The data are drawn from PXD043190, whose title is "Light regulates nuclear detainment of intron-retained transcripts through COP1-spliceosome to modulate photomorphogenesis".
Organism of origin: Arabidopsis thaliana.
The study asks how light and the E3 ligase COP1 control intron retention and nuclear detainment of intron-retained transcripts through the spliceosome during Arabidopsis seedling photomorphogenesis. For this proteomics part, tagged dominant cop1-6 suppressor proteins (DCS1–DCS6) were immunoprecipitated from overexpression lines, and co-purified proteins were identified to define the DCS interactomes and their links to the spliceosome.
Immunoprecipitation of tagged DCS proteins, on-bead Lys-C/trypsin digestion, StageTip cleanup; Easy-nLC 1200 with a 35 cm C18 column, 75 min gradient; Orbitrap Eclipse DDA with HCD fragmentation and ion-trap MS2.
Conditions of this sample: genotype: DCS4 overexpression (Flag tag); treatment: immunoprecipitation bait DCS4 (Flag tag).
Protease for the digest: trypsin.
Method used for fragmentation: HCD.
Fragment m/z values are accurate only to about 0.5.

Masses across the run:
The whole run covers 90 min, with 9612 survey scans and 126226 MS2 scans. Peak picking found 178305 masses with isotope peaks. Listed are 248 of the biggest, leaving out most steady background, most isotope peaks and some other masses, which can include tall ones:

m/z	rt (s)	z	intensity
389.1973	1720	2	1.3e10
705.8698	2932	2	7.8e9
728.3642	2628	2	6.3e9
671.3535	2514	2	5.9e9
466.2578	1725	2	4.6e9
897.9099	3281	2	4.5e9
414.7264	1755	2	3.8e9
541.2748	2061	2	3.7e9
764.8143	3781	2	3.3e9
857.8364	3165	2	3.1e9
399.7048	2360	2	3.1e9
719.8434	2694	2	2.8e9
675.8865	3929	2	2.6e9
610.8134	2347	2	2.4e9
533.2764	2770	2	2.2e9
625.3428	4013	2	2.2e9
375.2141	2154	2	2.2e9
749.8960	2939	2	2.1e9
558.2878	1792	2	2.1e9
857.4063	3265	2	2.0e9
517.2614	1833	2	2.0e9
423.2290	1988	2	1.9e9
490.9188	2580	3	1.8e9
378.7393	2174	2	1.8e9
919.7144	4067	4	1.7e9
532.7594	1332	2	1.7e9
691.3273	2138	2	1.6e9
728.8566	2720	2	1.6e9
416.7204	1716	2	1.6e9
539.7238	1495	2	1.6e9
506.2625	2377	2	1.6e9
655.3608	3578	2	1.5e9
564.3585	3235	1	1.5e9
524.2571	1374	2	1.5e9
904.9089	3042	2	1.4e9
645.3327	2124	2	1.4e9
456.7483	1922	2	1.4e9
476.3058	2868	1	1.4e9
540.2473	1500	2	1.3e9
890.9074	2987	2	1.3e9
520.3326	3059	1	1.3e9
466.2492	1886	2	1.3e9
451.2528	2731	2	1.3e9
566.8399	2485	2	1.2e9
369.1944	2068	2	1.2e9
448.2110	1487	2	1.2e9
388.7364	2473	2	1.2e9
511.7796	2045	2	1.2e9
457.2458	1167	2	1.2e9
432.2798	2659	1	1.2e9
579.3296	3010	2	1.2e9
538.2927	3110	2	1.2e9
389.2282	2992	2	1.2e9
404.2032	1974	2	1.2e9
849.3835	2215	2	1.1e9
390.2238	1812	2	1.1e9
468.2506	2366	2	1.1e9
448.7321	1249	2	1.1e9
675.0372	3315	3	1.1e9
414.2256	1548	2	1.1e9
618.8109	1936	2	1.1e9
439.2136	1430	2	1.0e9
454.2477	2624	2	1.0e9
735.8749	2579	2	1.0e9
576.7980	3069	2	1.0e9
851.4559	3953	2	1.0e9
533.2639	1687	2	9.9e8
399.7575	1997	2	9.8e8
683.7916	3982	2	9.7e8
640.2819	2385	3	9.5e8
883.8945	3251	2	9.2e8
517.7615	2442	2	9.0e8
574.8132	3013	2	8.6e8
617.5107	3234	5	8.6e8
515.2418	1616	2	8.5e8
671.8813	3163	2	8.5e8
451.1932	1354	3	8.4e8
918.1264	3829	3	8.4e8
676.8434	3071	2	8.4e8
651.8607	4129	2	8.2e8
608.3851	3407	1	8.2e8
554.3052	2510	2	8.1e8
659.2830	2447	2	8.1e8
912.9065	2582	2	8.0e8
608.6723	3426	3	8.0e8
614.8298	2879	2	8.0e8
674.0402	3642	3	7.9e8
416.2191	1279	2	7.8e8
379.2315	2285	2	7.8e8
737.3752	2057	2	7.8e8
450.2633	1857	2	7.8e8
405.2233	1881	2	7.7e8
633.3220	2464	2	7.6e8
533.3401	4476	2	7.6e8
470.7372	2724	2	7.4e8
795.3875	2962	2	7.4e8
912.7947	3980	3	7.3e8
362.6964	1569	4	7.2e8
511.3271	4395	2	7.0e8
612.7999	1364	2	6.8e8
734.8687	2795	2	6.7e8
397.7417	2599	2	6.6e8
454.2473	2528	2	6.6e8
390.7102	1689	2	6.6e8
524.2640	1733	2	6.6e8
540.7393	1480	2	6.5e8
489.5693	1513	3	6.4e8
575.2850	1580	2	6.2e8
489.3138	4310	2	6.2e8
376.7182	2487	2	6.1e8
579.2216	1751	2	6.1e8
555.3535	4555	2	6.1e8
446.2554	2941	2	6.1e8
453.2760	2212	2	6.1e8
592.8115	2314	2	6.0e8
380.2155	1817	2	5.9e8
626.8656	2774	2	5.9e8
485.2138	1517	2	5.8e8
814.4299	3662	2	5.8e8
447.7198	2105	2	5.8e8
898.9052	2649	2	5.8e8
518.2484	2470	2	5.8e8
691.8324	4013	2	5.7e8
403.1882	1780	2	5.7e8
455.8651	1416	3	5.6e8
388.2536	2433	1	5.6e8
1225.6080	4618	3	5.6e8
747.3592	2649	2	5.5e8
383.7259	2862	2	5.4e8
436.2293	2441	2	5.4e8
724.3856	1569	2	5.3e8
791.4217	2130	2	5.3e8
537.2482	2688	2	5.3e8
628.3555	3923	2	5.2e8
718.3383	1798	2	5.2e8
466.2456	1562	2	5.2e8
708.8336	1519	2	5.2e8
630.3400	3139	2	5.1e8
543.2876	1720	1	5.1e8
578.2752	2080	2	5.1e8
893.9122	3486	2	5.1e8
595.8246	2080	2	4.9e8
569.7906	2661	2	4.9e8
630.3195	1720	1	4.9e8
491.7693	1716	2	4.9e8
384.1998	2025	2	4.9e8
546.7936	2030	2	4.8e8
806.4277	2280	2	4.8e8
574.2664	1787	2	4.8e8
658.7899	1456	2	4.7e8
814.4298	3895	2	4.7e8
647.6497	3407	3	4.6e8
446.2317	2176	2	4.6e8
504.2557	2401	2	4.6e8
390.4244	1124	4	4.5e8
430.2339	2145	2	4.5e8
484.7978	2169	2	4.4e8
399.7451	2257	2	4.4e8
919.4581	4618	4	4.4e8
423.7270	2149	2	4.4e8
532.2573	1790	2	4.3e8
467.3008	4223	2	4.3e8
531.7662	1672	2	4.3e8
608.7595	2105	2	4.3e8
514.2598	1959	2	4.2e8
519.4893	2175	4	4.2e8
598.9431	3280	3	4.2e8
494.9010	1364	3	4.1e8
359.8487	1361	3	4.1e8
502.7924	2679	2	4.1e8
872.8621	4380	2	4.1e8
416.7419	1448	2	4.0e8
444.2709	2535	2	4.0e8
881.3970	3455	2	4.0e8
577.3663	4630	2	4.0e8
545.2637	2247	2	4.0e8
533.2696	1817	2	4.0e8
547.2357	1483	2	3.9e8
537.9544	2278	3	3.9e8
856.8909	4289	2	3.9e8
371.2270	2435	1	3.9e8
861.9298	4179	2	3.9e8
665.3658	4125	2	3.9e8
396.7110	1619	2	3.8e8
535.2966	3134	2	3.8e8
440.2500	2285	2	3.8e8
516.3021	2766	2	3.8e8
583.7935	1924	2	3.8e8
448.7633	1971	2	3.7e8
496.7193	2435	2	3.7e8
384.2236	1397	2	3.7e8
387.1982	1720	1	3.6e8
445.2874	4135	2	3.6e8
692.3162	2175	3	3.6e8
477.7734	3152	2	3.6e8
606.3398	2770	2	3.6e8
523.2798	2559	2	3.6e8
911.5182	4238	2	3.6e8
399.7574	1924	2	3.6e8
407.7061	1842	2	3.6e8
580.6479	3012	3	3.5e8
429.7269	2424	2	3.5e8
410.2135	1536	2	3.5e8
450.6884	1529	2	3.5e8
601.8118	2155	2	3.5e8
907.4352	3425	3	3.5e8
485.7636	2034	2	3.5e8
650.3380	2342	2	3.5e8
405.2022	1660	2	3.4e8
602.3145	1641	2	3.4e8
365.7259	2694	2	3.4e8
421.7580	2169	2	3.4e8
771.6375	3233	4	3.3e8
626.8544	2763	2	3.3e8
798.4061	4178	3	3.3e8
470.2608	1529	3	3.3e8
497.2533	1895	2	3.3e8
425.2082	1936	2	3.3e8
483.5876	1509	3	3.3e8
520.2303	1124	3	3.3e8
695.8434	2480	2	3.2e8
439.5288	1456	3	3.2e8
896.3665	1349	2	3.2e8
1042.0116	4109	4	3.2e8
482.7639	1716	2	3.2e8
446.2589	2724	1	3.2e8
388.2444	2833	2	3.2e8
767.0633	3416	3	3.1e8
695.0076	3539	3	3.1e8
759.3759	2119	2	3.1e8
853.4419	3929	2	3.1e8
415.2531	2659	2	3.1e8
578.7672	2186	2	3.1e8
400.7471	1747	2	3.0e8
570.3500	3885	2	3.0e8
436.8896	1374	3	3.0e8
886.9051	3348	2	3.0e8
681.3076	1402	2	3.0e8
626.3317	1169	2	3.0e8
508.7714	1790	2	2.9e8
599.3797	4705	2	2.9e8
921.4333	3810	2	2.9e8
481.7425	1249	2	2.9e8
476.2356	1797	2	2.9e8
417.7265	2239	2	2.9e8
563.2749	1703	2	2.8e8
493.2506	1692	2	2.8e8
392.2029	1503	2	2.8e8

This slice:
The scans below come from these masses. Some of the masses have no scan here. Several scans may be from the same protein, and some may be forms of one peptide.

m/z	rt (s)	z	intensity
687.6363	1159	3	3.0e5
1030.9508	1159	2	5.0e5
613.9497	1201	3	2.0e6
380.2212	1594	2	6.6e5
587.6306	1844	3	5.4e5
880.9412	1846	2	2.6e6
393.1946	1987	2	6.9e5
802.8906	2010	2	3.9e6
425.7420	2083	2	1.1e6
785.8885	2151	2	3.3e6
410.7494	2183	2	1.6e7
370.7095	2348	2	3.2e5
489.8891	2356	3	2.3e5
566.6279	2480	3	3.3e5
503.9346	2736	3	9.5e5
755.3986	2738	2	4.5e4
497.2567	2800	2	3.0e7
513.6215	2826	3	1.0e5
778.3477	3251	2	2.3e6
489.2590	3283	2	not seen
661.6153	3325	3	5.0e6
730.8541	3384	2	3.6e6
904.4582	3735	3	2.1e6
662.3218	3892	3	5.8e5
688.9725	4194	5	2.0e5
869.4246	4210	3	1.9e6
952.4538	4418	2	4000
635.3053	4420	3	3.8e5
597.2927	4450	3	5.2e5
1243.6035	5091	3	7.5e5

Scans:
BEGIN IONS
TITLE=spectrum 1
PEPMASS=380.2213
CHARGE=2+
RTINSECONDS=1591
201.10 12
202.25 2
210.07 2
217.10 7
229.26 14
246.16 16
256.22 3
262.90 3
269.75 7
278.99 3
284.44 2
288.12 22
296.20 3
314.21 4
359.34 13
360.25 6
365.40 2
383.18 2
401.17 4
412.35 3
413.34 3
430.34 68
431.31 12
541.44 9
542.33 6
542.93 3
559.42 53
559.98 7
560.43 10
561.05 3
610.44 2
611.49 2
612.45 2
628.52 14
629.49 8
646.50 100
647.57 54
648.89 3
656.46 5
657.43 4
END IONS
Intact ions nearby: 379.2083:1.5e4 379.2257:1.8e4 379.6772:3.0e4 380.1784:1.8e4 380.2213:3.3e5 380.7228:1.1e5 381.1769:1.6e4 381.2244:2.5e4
ID: LSEALAR
How sure: long shot
Alternatives: LSEAIAR (long shot); ISEAIAR (long shot)
Assignments for the first candidate:
ion	m/z
b2	201.10
y2-17	229.26
y2	246.16
y3	359.34
b4-18	383.18
b4	401.17
y4-17	413.34
y4	430.34
y4 isotope	431.31
y5-18	541.44
y5	559.42
y6-18	628.52
y6	646.50
y6 isotope	647.57

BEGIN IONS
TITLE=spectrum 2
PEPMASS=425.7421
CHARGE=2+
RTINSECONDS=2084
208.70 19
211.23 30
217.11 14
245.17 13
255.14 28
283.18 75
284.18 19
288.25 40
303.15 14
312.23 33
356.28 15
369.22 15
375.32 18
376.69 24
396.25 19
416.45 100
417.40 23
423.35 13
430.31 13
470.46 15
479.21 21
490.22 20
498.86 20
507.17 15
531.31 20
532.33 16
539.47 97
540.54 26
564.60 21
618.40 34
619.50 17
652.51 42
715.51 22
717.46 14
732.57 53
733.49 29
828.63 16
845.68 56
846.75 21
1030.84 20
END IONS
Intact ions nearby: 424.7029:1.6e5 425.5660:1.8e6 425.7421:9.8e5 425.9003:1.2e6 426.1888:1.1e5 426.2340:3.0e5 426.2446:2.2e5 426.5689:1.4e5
ID: TPIIGGGVH
How sure: near certain
Alternatives: none in contention
Assignments:
ion	m/z
y2	255.14
y3 or b3	312.23
y4	369.22
y8(2+)	375.32
prec-18(2+)	416.45
y6	539.47
y6 isotope	540.54
y7	652.51

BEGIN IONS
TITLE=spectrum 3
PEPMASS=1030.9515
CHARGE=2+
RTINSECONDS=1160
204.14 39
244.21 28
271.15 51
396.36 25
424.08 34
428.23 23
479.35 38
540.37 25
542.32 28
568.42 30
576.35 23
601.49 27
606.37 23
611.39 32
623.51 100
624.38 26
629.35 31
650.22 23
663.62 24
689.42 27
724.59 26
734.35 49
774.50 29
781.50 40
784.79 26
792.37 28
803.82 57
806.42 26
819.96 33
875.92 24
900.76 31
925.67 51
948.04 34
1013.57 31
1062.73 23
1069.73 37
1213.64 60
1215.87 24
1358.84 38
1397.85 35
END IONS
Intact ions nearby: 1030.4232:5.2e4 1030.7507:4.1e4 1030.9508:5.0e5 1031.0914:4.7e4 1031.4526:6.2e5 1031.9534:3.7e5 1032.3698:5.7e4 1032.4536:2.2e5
ID: GSGSVSTAGGSGSGSGSGTGSSSTGK
How sure: very likely
Alternatives: none in contention
Assignments:
ion	m/z
y2	204.14
b4-18	271.15
y5	479.35
b7	576.35
y7-17	606.37
y7	623.51
y7 isotope	624.38
b8-18	629.35
y8	724.59
y9	781.50
y11	925.67
y13	1069.73
y15	1213.64

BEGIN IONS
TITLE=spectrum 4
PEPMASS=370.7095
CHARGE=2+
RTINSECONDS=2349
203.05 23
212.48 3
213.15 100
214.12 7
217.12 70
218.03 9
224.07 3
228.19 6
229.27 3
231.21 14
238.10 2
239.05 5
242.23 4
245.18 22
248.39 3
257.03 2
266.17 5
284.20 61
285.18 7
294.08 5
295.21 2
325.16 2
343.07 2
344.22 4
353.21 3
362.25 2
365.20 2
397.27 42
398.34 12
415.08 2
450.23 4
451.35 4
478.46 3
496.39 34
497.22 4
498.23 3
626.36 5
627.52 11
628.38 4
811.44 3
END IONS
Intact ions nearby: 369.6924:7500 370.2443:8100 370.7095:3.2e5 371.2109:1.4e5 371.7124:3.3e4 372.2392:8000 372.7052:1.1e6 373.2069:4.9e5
ID: LMVLAGH
How sure: near certain
Alternatives: none in contention
Assignments:
ion	m/z
y2	213.15
a2	217.12
b2	245.18
y3-18	266.17
y3	284.20
b3	344.22
y4	397.27
y4 isotope	398.34
y5	496.39
y5 isotope	497.22
y6	627.52
y6 isotope	628.38

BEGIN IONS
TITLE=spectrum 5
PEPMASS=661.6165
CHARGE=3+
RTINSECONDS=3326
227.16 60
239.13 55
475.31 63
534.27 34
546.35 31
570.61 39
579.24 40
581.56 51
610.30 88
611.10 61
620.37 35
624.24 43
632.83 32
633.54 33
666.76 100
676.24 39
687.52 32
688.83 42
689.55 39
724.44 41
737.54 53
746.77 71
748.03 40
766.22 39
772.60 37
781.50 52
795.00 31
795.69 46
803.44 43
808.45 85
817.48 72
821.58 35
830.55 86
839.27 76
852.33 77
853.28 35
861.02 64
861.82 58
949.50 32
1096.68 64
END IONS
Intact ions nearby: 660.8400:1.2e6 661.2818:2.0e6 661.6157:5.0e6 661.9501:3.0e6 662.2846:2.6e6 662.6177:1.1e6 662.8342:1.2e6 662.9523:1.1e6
ID: no reliable match

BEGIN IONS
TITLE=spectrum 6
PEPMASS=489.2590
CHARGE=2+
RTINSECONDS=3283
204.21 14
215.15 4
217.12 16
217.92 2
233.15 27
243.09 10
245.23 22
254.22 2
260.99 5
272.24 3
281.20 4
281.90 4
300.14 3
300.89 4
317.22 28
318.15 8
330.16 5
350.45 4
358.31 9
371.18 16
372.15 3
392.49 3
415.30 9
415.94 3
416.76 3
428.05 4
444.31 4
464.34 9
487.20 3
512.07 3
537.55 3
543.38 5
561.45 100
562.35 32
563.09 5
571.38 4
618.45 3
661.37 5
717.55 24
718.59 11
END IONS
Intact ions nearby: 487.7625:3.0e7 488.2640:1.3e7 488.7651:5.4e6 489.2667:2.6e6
ID: EMGVPFLGK
How sure: near certain
Alternatives: none in contention
Assignments:
ion	m/z
y2	204.21
a2	233.15
b2-18	243.09
y5(2+)	281.20
b3-18	300.14
y3	317.22
b3	318.15
y4	464.34
y5-18	543.38
y5	561.45
y5 isotope	562.35
b6	661.37
y7	717.55
y7 isotope	718.59

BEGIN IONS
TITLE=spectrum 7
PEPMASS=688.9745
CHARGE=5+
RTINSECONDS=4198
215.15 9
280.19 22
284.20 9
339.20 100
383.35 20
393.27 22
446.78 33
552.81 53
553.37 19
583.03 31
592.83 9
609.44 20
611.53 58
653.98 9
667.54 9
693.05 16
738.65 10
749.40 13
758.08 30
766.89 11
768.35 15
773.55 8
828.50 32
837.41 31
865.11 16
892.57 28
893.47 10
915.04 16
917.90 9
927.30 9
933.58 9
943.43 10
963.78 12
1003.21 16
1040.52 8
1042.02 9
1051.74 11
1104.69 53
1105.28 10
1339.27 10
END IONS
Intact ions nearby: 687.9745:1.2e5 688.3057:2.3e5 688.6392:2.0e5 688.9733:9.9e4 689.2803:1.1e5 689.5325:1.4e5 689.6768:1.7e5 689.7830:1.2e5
ID: GLAGVPDKGPVLLVGYHMLMGLELGPMSEAFIK as its M+1 isotope
How sure: toss-up
Alternatives: none in contention
Assignments:
ion	m/z
b10(2+)	446.78
b12(2+)	552.81
b13(2+)	609.44
y11(2+)	611.53
b8	738.65
b17-18(2+)	828.50
b17(2+)	837.41
b10	892.57
b10 isotope	893.47
y17-18(2+)	943.43
b12	1104.69

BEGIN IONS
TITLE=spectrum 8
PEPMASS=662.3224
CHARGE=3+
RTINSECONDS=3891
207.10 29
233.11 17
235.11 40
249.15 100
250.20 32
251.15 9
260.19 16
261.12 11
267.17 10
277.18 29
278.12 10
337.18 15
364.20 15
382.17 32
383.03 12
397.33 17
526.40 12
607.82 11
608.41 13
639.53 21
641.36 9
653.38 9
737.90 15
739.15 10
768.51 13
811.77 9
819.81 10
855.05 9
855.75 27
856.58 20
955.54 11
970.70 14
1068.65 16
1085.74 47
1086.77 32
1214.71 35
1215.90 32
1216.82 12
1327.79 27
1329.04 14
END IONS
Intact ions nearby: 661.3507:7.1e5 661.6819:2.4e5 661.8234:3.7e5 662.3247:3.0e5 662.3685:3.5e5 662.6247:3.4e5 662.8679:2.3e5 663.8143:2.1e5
ID: YLSFFLEDDSELEHIK
How sure: near certain
Alternatives: none in contention
Assignments:
ion	m/z
a2	249.15
y2	260.19
b2	277.18
b3	364.20
y3	397.33
y4	526.40
y10(2+)	607.82
y5	639.53
y12(2+)	737.90
y6	768.51
y13(2+)	811.77
y14(2+)	855.05
y8	970.70
y9-17	1068.65
y9	1085.74
y9 isotope	1086.77
y10	1214.71
y10 isotope	1215.90
y11	1327.79

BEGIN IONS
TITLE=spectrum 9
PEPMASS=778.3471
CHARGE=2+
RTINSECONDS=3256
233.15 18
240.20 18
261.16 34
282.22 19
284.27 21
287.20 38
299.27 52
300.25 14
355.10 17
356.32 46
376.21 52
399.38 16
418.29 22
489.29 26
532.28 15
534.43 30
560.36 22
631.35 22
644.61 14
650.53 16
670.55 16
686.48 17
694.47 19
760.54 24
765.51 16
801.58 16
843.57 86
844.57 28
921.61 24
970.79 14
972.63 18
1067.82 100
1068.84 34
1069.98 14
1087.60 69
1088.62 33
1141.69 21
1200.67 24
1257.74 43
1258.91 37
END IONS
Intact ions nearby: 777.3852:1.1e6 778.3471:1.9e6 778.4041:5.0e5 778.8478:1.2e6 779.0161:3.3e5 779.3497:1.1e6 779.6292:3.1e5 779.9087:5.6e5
ID: NALGIDEPDAAAMHM
How sure: near certain
Alternatives: none in contention
Assignments:
ion	m/z
b3-17	282.22
y2	287.20
b3	299.27
b4	356.32
y3	418.29
y4	489.29
y5	560.36
y6	631.35
y8	843.57
y8 isotope	844.57
y9	972.63
y10	1087.60
y10 isotope	1088.62
y11	1200.67
y12	1257.74
y12 isotope	1258.91

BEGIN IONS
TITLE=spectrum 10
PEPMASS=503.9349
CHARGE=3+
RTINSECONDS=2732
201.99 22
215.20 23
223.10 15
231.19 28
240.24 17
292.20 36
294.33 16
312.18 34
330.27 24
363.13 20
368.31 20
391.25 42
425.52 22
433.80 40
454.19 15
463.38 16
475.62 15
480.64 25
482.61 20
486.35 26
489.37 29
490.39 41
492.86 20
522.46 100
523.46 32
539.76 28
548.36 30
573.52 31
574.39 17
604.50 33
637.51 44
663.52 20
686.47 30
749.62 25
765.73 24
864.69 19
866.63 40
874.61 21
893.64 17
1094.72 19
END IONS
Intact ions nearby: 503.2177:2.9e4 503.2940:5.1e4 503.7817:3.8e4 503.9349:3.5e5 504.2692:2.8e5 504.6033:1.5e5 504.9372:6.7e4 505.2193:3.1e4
ID: NSTIDLTKDPGHVL
How sure: near certain
Alternatives: none in contention
Assignments:
ion	m/z
y2	231.19
y3	368.31
y4	425.52
y8(2+)	433.80
y9(2+)	490.39
y5	522.46
y5 isotope	523.46
y11(2+)	604.50
y6	637.51
y7	765.73
y8	866.63
y10	1094.72

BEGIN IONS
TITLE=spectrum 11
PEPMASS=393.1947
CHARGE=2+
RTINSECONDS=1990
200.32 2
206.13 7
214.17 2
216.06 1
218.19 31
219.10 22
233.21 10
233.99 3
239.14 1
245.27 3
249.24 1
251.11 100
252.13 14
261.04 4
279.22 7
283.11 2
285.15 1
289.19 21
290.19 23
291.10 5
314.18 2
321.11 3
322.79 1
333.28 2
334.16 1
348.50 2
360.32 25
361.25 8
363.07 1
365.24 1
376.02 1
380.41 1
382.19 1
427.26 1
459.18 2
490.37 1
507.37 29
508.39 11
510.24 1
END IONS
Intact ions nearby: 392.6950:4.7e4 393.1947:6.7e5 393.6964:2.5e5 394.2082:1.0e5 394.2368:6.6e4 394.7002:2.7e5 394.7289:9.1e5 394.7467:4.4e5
ID: DYFAAAK
How sure: very likely
Alternatives: none in contention
Assignments:
ion	m/z
y2	218.19
a2	251.11
b2	279.22
y3	289.19
y4	360.32
y4 isotope	361.25
y5	507.37
y5 isotope	508.39

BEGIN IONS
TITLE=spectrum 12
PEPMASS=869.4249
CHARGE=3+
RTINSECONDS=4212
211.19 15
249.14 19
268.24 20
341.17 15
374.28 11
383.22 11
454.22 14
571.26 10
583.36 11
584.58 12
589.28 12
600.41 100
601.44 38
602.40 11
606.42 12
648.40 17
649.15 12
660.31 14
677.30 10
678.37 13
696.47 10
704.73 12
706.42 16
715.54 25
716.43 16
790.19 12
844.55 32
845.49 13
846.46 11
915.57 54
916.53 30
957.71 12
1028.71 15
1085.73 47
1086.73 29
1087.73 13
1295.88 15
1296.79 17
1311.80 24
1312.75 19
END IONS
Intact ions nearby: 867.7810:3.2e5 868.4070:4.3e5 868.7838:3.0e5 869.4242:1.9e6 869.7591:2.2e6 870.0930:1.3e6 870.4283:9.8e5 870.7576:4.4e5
ID: YLTGSLAGDNGFDPLGLAEDPENLK
How sure: very likely
Alternatives: none in contention
Assignments:
ion	m/z
y3	374.28
y5	600.41
y5 isotope	601.44
y6	715.54
b16(2+)	790.19
y7	844.55
y7 isotope	845.49
y8	915.57
y8 isotope	916.53
y9	1028.71
y10	1085.73
y12	1295.88
b13	1311.80
b13 isotope	1312.75

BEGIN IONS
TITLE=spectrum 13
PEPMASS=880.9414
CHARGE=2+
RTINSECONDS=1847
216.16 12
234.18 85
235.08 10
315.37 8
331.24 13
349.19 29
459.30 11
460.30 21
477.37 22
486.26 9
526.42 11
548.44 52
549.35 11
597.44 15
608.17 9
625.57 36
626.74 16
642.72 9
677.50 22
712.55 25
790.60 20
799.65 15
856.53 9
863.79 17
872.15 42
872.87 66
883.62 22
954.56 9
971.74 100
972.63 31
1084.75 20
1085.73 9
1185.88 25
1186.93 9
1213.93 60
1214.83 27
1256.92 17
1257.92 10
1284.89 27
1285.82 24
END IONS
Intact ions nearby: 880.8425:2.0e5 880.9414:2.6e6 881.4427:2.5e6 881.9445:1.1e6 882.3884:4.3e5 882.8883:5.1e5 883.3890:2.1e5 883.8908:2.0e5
ID: RLANAVSSGDLEAQDSK
How sure: near certain
Alternatives: none in contention
Assignments:
ion	m/z
y2	234.18
y3-18	331.24
y4-18	459.30
y4-17	460.30
y4	477.37
b5	526.42
y5	548.44
y5 isotope	549.35
b6	625.57
b6 isotope	626.74
y6	677.50
b7	712.55
y7	790.60
b8	799.65
b9	856.53
prec-18(2+)	872.15
b10-17	954.56
b10	971.74
b10 isotope	972.63
b11	1084.75
b11 isotope	1085.73
b12	1213.93
b12 isotope	1214.83
b13	1284.89
b13 isotope	1285.82

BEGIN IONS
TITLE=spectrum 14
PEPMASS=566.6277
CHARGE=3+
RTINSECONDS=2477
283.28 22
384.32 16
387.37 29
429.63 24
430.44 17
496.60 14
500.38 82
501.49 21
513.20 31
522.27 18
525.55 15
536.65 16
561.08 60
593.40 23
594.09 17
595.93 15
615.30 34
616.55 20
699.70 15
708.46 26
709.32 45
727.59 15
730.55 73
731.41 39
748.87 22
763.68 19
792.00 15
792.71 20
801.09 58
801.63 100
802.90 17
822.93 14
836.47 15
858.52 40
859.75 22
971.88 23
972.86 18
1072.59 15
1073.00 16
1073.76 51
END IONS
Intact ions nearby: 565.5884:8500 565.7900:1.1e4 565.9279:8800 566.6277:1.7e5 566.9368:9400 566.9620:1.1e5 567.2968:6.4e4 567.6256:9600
ID: PGQTEITLKDDLPDR
How sure: near certain
Alternatives: none in contention
Assignments:
ion	m/z
b3	283.28
b4	384.32
y3	387.37
y7(2+)	429.63
y4	500.38
y4 isotope	501.49
b5	513.20
prec-18(3+)	561.08
y10(2+)	593.40
y5	615.30
y12-18(2+)	699.70
y12(2+)	708.46
b7	727.59
y6	730.55
y6 isotope	731.41
y13-18(2+)	763.68
y14(2+)	801.09
y7	858.52
y9	1072.59

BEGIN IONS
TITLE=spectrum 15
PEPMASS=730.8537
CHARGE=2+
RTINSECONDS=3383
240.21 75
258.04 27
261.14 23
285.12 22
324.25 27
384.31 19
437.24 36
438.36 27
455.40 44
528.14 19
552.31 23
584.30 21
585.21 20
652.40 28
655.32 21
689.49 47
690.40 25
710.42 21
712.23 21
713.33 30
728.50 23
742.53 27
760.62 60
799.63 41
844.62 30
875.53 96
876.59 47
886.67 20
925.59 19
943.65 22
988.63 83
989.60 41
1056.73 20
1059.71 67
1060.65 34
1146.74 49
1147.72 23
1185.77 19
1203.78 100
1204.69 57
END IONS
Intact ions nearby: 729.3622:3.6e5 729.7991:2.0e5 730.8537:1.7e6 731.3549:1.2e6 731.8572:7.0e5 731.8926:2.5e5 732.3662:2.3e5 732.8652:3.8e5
ID: GSLGSAIDAHFGSLE
How sure: near certain
Alternatives: none in contention
Assignments:
ion	m/z
b3-18	240.21
b5-18	384.31
b6-18 or b10(2+)	455.40
y5	552.31
y6	689.49
y6 isotope	690.40
y7-18	742.53
y7	760.62
y8	875.53
y8 isotope	876.59
y9	988.63
y9 isotope	989.60
b11	1056.73
y10	1059.71
y10 isotope	1060.65
y11	1146.74
y11 isotope	1147.72
y12-18	1185.77
y12	1203.78
y12 isotope	1204.69

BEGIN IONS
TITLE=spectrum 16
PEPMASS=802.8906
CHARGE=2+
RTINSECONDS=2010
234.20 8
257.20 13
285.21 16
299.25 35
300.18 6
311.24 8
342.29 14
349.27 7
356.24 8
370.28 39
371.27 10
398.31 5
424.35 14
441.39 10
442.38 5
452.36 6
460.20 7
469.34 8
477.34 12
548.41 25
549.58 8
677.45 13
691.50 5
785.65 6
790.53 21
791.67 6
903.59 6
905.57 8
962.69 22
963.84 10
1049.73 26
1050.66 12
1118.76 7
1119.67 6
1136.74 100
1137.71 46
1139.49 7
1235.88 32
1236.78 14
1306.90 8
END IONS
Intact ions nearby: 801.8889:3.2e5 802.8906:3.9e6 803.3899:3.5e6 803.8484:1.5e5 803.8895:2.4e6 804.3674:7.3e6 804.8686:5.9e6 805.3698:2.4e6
Compared with scan 13, the neutral mass is about 156.10 Da lighter. Shared peaks include scan 13's y2, y4, y5, y6 and y7. Shifted by that mass: that scan's b5 to 370.28 (b4 here), b6 to 469.34 (b5 here).
ID: LANAVSSGDLEAQDSK
How sure: near certain
Alternatives: none in contention
Assignments:
ion	m/z
y2	234.20
b3	299.25
a4	342.29
y3	349.27
b4	370.28
b4 isotope	371.27
a5	441.39
b5-17	452.36
y4-17	460.20
b5	469.34
y4	477.34
y5	548.41
y5 isotope	549.58
y6	677.45
y7	790.53
y7 isotope	791.67
y8	905.57
y9	962.69
y9 isotope	963.84
y10	1049.73
y10 isotope	1050.66
y11-18	1118.76
y11	1136.74
y11 isotope	1137.71
y12	1235.88
y12 isotope	1236.78
y13	1306.90

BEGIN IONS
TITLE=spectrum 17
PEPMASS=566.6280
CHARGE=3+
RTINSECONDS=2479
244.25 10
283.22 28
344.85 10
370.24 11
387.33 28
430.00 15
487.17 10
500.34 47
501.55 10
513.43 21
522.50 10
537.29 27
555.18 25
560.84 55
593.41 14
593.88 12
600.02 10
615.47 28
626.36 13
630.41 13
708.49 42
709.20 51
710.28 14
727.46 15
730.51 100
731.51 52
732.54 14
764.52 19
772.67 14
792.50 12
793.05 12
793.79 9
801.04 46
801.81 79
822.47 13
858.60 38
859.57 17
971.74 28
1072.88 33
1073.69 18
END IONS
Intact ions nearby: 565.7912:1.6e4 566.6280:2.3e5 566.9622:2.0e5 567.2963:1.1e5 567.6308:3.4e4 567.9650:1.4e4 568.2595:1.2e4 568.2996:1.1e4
Same precursor as scan 14 and at about the same time. Shared peaks include that scan's y5, y6, y7, y7(2+), y9, y10(2+), y12(2+) and y14(2+).
ID: PGQTEITLKDDLPDR
How sure: near certain
Alternatives: none in contention
Assignments:
ion	m/z
b3	283.22
y3-17	370.24
y3	387.33
y7(2+)	430.00
y4	500.34
b5	513.43
prec-18(3+)	560.84
y10(2+)	593.41
b11(2+)	600.02
y5	615.47
b6	626.36
y12(2+)	708.49
b7	727.46
y6	730.51
y6 isotope	731.51
y13(2+)	772.67
y14(2+)	801.04
y7	858.60
y7 isotope	859.57
y8	971.74
y9	1072.88
y9 isotope	1073.69

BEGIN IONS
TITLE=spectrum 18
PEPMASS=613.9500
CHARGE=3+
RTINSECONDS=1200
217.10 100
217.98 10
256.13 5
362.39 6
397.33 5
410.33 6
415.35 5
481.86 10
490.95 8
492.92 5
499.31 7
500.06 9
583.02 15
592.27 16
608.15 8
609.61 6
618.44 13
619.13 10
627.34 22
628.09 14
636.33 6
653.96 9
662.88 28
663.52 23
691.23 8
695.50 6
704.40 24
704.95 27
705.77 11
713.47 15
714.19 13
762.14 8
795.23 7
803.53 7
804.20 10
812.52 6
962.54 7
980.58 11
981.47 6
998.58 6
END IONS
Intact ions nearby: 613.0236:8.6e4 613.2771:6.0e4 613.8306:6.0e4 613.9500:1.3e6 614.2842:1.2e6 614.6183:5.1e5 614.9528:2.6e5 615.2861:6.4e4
ID: HSHHHSSSTPSAATPTPT
How sure: near certain
Alternatives: none in contention
Assignments:
ion	m/z
y2	217.10
y4-18	397.33
y4	415.35
b9-18(2+)	490.95
b4	499.31
b9(2+)	500.06
b11-18(2+)	583.02
prec-18(3+)	608.15
b12-18(2+) or b5-18	618.44
b12(2+)	627.34
b5	636.33
b13-18(2+)	653.96
b13(2+)	662.88
b14-18(2+)	704.40
b14(2+)	713.47
b15(2+)	762.14
b16-18(2+)	803.53
b16(2+)	812.52
b9	998.58

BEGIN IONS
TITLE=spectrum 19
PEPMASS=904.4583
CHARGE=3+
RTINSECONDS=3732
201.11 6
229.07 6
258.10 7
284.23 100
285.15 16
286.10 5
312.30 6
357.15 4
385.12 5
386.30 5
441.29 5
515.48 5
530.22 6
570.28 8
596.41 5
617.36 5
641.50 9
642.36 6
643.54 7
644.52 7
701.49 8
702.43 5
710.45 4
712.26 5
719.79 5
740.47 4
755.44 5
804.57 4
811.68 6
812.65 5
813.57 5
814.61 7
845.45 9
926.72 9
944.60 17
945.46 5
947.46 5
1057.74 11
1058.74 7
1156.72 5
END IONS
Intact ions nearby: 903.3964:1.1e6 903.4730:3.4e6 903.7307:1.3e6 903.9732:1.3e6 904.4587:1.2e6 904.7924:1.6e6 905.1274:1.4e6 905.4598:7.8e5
ID: ISGVSAEGSGVIVEGSSPITEEAVATPPA
How sure: very likely
Alternatives: none in contention
Assignments:
ion	m/z
b2	201.11
b3	258.10
y3	284.23
b4	357.15
y4	385.12
b6	515.48
b14(2+)	643.54
b7	644.52
b8	701.49
y8	755.44
b10	845.45
b11-18	926.72
b11	944.60
b11 isotope	945.46
b12	1057.74
b12 isotope	1058.74
b13	1156.72

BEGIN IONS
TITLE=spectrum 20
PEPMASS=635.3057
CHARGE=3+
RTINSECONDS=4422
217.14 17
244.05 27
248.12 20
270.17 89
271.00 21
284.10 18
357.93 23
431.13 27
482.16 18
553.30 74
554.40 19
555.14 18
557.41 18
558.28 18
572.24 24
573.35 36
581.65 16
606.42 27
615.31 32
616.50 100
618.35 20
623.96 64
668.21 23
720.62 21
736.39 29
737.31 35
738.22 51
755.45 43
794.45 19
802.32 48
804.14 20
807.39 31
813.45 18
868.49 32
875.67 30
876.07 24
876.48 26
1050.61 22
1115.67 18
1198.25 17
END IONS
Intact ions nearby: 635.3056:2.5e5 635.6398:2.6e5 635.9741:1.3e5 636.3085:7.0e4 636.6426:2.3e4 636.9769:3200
ID: GPFENLLQHLSDPWHN
How sure: near certain
Alternatives: none in contention
Assignments:
ion	m/z
y2	270.17
b3-18	284.10
b4	431.13
y4	553.30
y4 isotope	554.40
y15(3+)	616.50
y10(2+)	623.96
y5	668.21
y12(2+)	737.31
y6	755.45
y13(2+)	802.32
y7	868.49
y14(2+)	875.67

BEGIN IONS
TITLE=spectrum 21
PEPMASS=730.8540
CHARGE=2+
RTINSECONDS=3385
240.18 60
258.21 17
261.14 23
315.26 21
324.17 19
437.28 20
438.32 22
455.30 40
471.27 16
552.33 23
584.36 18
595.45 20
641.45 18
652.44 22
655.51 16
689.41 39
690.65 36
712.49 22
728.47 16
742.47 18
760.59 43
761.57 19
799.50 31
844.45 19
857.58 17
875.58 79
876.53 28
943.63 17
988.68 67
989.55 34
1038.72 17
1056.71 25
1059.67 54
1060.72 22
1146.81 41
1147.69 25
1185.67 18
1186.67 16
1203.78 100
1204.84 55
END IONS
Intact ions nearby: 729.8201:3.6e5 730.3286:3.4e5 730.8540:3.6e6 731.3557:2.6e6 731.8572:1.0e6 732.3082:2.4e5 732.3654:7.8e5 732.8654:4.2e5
The same precursor as scan 15 and at about the same time. Shared peaks include scan 15's y5, y6, y7, y8, y9, y10, y11 and y12.
ID: GSLGSAIDAHFGSLE
How sure: near certain
Alternatives: none in contention
Assignments:
ion	m/z
b3-18	240.18
b3	258.21
y2	261.14
b4	315.26
y8(2+)	438.32
b6-18 or b10(2+)	455.30
y5	552.33
y6	689.41
y7-18	742.47
y7	760.59
y7 isotope	761.57
y8-18	857.58
y8	875.58
y8 isotope	876.53
y9	988.68
y9 isotope	989.55
b11-18	1038.72
b11	1056.71
y10	1059.67
y10 isotope	1060.72
y11	1146.81
y11 isotope	1147.69
y12-18	1185.67
y12-18 isotope	1186.67
y12	1203.78
y12 isotope	1204.84

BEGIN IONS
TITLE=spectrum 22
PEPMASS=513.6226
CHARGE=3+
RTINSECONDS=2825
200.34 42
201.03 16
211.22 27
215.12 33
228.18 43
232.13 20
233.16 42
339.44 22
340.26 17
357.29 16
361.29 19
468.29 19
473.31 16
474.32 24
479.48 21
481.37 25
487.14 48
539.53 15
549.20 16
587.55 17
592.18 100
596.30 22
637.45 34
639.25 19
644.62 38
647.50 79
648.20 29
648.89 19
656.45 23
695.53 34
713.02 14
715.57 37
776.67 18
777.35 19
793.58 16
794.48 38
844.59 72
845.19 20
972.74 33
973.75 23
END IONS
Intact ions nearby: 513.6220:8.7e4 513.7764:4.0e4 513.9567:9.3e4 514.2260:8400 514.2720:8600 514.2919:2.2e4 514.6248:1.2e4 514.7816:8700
ID: NLEPIKEAGILEGR
How sure: near certain
Alternatives: none in contention
Assignments:
ion	m/z
a2	200.34
b2-17	211.22
b2	228.18
y2	232.13
b3	357.29
y3	361.29
y4	474.32
y9(2+)	487.14
a5	539.53
y5	587.55
y11(2+)	592.18
y6	644.62
y12(2+)	656.45
b6	695.53
y13(2+)	713.02
y7	715.57
y8	844.59
y9	972.74
y9 isotope	973.75

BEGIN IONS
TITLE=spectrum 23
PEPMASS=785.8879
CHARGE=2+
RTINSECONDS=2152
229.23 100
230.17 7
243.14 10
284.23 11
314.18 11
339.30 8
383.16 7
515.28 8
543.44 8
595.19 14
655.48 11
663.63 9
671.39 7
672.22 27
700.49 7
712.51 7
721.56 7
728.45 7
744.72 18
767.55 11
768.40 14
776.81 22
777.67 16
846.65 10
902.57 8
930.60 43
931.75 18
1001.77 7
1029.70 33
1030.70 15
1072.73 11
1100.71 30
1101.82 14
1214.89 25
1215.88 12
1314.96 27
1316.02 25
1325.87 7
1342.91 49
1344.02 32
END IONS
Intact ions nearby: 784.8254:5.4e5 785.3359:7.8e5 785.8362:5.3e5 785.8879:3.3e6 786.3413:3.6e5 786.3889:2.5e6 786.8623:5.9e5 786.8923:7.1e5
ID: LREESEGEVANQPL
How sure: very likely
Alternatives: none in contention
Assignments:
ion	m/z
y2	229.23
y3-18	339.30
b12(2+)	672.22
b6	744.72
a8	902.57
b8	930.60
b8 isotope	931.75
a9	1001.77
b9	1029.70
b9 isotope	1030.70
a10	1072.73
b10	1100.71
b10 isotope	1101.82
b11	1214.89
b11 isotope	1215.88
b12-17	1325.87
b12	1342.91
b12 isotope	1344.02

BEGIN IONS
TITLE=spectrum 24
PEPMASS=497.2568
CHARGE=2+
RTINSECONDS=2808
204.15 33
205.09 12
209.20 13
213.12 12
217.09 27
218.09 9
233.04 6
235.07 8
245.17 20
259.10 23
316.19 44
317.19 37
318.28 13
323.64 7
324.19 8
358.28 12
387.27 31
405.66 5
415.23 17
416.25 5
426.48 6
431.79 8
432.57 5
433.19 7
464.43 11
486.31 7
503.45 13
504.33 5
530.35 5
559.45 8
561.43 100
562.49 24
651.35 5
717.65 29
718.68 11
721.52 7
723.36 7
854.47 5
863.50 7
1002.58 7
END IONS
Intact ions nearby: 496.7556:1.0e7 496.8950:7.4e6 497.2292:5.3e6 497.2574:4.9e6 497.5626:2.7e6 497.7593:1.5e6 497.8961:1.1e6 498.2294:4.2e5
Against scan 6, the neutral mass is about 16.00 Da heavier. Recurring here: scan 6's y2, y4, y5 and y7.
ID: EM[Oxidation]GVPFLGK
How sure: near certain
Alternatives: none in contention
Assignments:
ion	m/z
y2	204.15
y4(2+)	233.04
b2-18	259.10
b3-18	316.19
b4-18	415.23
b4-18 isotope	416.25
b4	433.19
y4	464.43
b5	530.35
y5	561.43
y5 isotope	562.49
y7	717.65
y7 isotope	718.68

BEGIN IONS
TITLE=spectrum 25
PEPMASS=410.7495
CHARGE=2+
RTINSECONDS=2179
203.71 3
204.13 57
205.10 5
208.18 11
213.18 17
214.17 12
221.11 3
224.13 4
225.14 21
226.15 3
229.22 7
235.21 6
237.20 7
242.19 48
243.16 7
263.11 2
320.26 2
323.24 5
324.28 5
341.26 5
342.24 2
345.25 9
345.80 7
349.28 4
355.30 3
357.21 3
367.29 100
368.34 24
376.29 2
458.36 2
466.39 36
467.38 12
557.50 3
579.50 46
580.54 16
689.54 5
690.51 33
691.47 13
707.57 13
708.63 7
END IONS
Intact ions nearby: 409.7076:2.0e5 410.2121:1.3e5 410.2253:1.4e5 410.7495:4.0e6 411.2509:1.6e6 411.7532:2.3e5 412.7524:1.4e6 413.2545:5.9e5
ID: LQIVYGK
How sure: near certain
Alternatives: none in contention
Assignments:
ion	m/z
y2	204.13
b2-18	224.13
b2-17	225.14
b2	242.19
y3-18	349.28
b3	355.30
y3	367.29
y3 isotope	368.34
y4	466.39
y4 isotope	467.38
y5	579.50
y5 isotope	580.54
y6-18	689.54
y6	707.57
y6 isotope	708.63

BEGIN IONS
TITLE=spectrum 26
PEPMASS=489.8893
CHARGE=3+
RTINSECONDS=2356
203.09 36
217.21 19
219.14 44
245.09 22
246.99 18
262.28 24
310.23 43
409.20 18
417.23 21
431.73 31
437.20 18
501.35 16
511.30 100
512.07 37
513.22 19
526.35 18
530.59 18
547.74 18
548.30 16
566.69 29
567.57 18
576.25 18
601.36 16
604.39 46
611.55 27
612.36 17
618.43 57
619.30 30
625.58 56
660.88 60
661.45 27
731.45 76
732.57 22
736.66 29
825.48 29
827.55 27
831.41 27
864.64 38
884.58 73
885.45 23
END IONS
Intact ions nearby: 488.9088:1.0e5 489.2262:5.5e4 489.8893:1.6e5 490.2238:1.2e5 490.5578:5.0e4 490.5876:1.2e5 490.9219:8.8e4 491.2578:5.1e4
ID: FAVEHGSEDWYK
How sure: near certain
Alternatives: none in contention
Assignments:
ion	m/z
b2	219.14
y2	310.23
y8(2+)	511.30
y4	611.55
y10(2+)	625.58
y11(2+)	660.88
y6	827.55
y7	884.58
y7 isotope	885.45

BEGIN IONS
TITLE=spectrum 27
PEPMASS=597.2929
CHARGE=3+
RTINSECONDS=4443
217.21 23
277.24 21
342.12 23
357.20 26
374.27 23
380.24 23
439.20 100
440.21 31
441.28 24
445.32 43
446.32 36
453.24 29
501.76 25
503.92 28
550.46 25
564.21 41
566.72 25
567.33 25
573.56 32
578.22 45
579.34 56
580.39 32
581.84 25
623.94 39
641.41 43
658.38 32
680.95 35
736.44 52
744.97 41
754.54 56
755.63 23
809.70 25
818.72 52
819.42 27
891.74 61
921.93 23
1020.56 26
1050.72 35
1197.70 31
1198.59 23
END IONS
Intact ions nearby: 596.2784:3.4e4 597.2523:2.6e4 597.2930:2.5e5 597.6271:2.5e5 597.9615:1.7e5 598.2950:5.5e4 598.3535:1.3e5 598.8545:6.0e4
Compared with scan 20, the neutral mass is about 114.04 Da lighter. Shifted by that mass, divided by the ion's charge: that scan's y4 to 439.20 (y3 here), y6 to 641.41 (y5 here), y7 to 754.54 (y6 here), y13(2+) to 744.97 (y12(2+) here), y14(2+) to 818.72 (y13(2+) here).
ID: GPFENLLQHLSDPWH
How sure: near certain
Alternatives: none in contention
Assignments:
ion	m/z
y2	342.12
y3	439.20
y3 isotope	440.21
y9(2+) or b10-18(2+)	566.72
y5	641.41
b6	658.38
y12(2+)	744.97
y6	754.54
y6 isotope	755.63
y13(2+)	818.72
y7	891.74

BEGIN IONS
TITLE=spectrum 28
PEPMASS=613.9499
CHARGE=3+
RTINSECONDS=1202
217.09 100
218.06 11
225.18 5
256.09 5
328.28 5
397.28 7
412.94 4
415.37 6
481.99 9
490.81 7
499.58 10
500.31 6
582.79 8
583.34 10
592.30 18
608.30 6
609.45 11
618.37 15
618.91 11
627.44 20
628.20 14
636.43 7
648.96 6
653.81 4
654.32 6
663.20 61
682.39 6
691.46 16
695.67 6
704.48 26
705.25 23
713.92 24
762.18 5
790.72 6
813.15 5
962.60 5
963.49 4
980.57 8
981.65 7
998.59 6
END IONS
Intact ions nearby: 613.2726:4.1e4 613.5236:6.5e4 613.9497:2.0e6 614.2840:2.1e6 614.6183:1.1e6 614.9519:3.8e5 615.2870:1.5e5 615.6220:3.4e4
The same precursor as scan 18 and at about the same time. Shared peaks include that scan's b5, b9, b12(2+), b13(2+), b15(2+), y2 and y4.
ID: HSHHHSSSTPSAATPTPT
How sure: near certain
Alternatives: none in contention
Assignments:
ion	m/z
y2	217.09
b2	225.18
y4-18	397.28
y4	415.37
b9-18(2+)	490.81
b4 or b9(2+)	499.58
b5-18 or b12-18(2+)	618.37
b12(2+)	627.44
b5	636.43
b13(2+)	663.20
b14-18(2+)	704.48
b15(2+)	762.18
b9-18	980.57
b9-18 isotope	981.65
b9	998.59

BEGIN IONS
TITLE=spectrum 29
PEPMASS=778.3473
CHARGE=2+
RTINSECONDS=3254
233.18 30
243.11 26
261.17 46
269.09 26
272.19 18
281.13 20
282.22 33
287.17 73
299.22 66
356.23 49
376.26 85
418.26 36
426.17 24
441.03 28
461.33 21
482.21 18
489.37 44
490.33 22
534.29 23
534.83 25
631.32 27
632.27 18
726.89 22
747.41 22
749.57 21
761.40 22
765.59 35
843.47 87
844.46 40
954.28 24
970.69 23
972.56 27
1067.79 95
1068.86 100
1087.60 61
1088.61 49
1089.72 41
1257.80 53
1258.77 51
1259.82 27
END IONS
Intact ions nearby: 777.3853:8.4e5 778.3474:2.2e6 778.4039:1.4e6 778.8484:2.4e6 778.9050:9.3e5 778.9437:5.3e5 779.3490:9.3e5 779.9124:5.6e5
Same precursor as scan 9 and at about the same time. Recurring here: scan 9's y2, y3, y4, y6, y8, y9, y10 and y12.
ID: NALGIDEPDAAAMHM
How sure: near certain
Alternatives: none in contention
Assignments:
ion	m/z
y2-18	269.09
b3-18	281.13
b3-17	282.22
y2	287.17
b3	299.22
b4	356.23
y3	418.26
y4	489.37
y6	631.32
y8	843.47
y8 isotope	844.46
y9	972.56
b11	1067.79
y10	1087.60
y10 isotope	1088.61
y12	1257.80
y12 isotope	1258.77

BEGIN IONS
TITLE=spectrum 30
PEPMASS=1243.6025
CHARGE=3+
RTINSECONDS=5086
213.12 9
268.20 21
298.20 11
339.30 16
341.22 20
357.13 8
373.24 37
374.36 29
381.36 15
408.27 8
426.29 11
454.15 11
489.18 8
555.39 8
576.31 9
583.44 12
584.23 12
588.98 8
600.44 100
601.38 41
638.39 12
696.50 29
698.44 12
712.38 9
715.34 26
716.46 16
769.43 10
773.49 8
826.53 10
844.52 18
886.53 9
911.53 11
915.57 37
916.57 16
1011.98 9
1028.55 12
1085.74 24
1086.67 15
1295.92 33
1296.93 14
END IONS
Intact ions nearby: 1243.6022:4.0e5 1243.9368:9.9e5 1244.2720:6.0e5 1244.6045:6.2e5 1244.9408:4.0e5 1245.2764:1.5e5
Compared with scan 12, this peptide measures about 1122.53 Da heavier. Shared peaks include that scan's y3, y5, y6, y7, y8, y9, y10 and y12.
ID: GEWLPGLASPDYLTGSLAGDNGFDPLGLAEDPENLK
How sure: very likely
Alternatives: none in contention
Assignments:
ion	m/z
b3	373.24
y3	374.36
a5	555.39
b5 or y5-17	583.44
y5	600.44
y5 isotope	601.38
y6-17	698.44
y6	715.34
y7-18	826.53
y7	844.52
b9	911.53
y8	915.57
y8 isotope	916.57
y9	1028.55
y10	1085.74
y12	1295.92
y12 isotope	1296.93

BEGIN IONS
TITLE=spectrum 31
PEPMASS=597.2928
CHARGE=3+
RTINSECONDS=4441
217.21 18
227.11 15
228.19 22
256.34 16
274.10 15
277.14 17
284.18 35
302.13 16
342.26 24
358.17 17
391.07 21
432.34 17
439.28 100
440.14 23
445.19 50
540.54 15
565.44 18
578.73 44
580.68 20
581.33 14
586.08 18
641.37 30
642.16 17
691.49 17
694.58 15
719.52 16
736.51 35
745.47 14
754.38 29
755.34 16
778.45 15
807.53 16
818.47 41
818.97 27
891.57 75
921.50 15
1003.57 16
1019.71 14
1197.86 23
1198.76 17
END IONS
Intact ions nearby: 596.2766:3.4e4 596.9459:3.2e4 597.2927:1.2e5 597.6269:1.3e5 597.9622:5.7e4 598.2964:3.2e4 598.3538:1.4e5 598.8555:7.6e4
Same precursor as scan 27 and at about the same time. The peaks in common include that scan's y2, y3, y5, y6 and y7.
ID: GPFENLLQHLSDPWH
How sure: near certain
Alternatives: none in contention
Assignments:
ion	m/z
b3-18	284.18
b3	302.13
y2	342.26
y3	439.28
y3 isotope	440.14
y14(3+)	578.73
y5	641.37
y6	754.38
y6 isotope	755.34
y7	891.57

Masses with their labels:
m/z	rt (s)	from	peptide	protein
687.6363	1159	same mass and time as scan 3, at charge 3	GSGSVSTAGGSGSGSGSGTGSSSTGK	Exocyst subunit Exo70 family protein (A0A7G2FNS0)
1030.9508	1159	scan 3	GSGSVSTAGGSGSGSGSGTGSSSTGK	Exocyst subunit Exo70 family protein (A0A7G2FNS0)
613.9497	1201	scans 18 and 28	HSHHHSSSTPSAATPTPT	PHOS34
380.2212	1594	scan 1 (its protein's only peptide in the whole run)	LSEALAR (I or L uncertain)	MCM4 (or a close relative) (rests on one peptide)
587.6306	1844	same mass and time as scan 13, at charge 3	RLANAVSSGDLEAQDSK	TIC110
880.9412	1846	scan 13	RLANAVSSGDLEAQDSK	TIC110
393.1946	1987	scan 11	DYFAAAK	PES1
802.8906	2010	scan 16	LANAVSSGDLEAQDSK	TIC110
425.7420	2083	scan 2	TPIIGGGVH	Exocyst subunit Exo70 family protein (A0A7G2FNS0)
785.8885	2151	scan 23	LREESEGEVANQPL	PES1
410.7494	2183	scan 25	LQIVYGK	FAP1
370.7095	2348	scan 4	LMVLAGH	GSTF12
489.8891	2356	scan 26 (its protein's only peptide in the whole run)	FAVEHGSEDWYK	F27F5.22 (Q9MAJ5) (rests on one peptide)
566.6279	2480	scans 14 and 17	PGQTEITLKDDLPDR	TIC110
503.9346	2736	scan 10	NSTIDLTKDPGHVL	FAP1
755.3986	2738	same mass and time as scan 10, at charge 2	NSTIDLTKDPGHVL	FAP1
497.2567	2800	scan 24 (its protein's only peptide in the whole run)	EM[Oxidation]GVPFLGK	NBP35 (rests on one peptide)
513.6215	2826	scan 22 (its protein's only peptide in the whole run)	NLEPIKEAGILEGR	Poly(A) RNA polymerase mitochondrial-like central palm domain-containing protein (A0A654FKG6) (rests on one peptide)
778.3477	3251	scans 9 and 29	NALGIDEPDAAAMHM	TIC110
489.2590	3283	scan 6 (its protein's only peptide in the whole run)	EMGVPFLGK	NBP35 (rests on one peptide)
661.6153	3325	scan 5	unknown	-
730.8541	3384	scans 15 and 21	GSLGSAIDAHFGSLE	MSD1
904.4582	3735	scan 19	ISGVSAEGSGVIVEGSSPITEEAVATPPA	At2g18110
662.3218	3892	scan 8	YLSFFLEDDSELEHIK	At3g04600
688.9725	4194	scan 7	GLAGVPDKGPVLLVGYHMLMGLELGPMSEAFIK as its M+1 isotope (uncertain)	PES1, if the peptide is right
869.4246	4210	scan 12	YLTGSLAGDNGFDPLGLAEDPENLK	LHCA4
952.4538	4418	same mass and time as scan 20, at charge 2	GPFENLLQHLSDPWHN	LHCA4
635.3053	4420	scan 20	GPFENLLQHLSDPWHN	LHCA4
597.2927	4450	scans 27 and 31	GPFENLLQHLSDPWH	LHCA4
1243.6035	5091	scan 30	GEWLPGLASPDYLTGSLAGDNGFDPLGLAEDPENLK	LHCA4

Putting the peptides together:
- Scans 2 and 3: 2 peptides of Exocyst subunit Exo70 family protein (AT9943_LOCUS22623, A0A7G2FNS0). These scans cover residues 355-363 and 601-626 of its 634 residues.
- Scans 9, 13, 14, 16, 17 and 29: 4 peptides of Protein TIC110, chloroplastic (TIC110, Q8LPR9). These scans cover residues 221-235, 477-493 and 701-715 of its 1016 residues.
- Scans 10 and 25: 2 peptides of Fatty-acid-binding protein 1 (FAP1, Q9M1X2). These scans cover residues 164-170 and 216-229 of its 279 residues.
- Scans 11 and 23: 2 peptides of Phytyl ester synthase 1, chloroplastic (PES1, Q9ZVN2). These scans cover residues 94-100 and 604-617 of its 704 residues. Scan 7 may belong here too.
- Scans 12, 20, 27, 30 and 31: 4 peptides of Chlorophyll a-b binding protein 4, chloroplastic (LHCA4, P27521). These scans cover residues 55-90 and 229-244 of its 251 residues.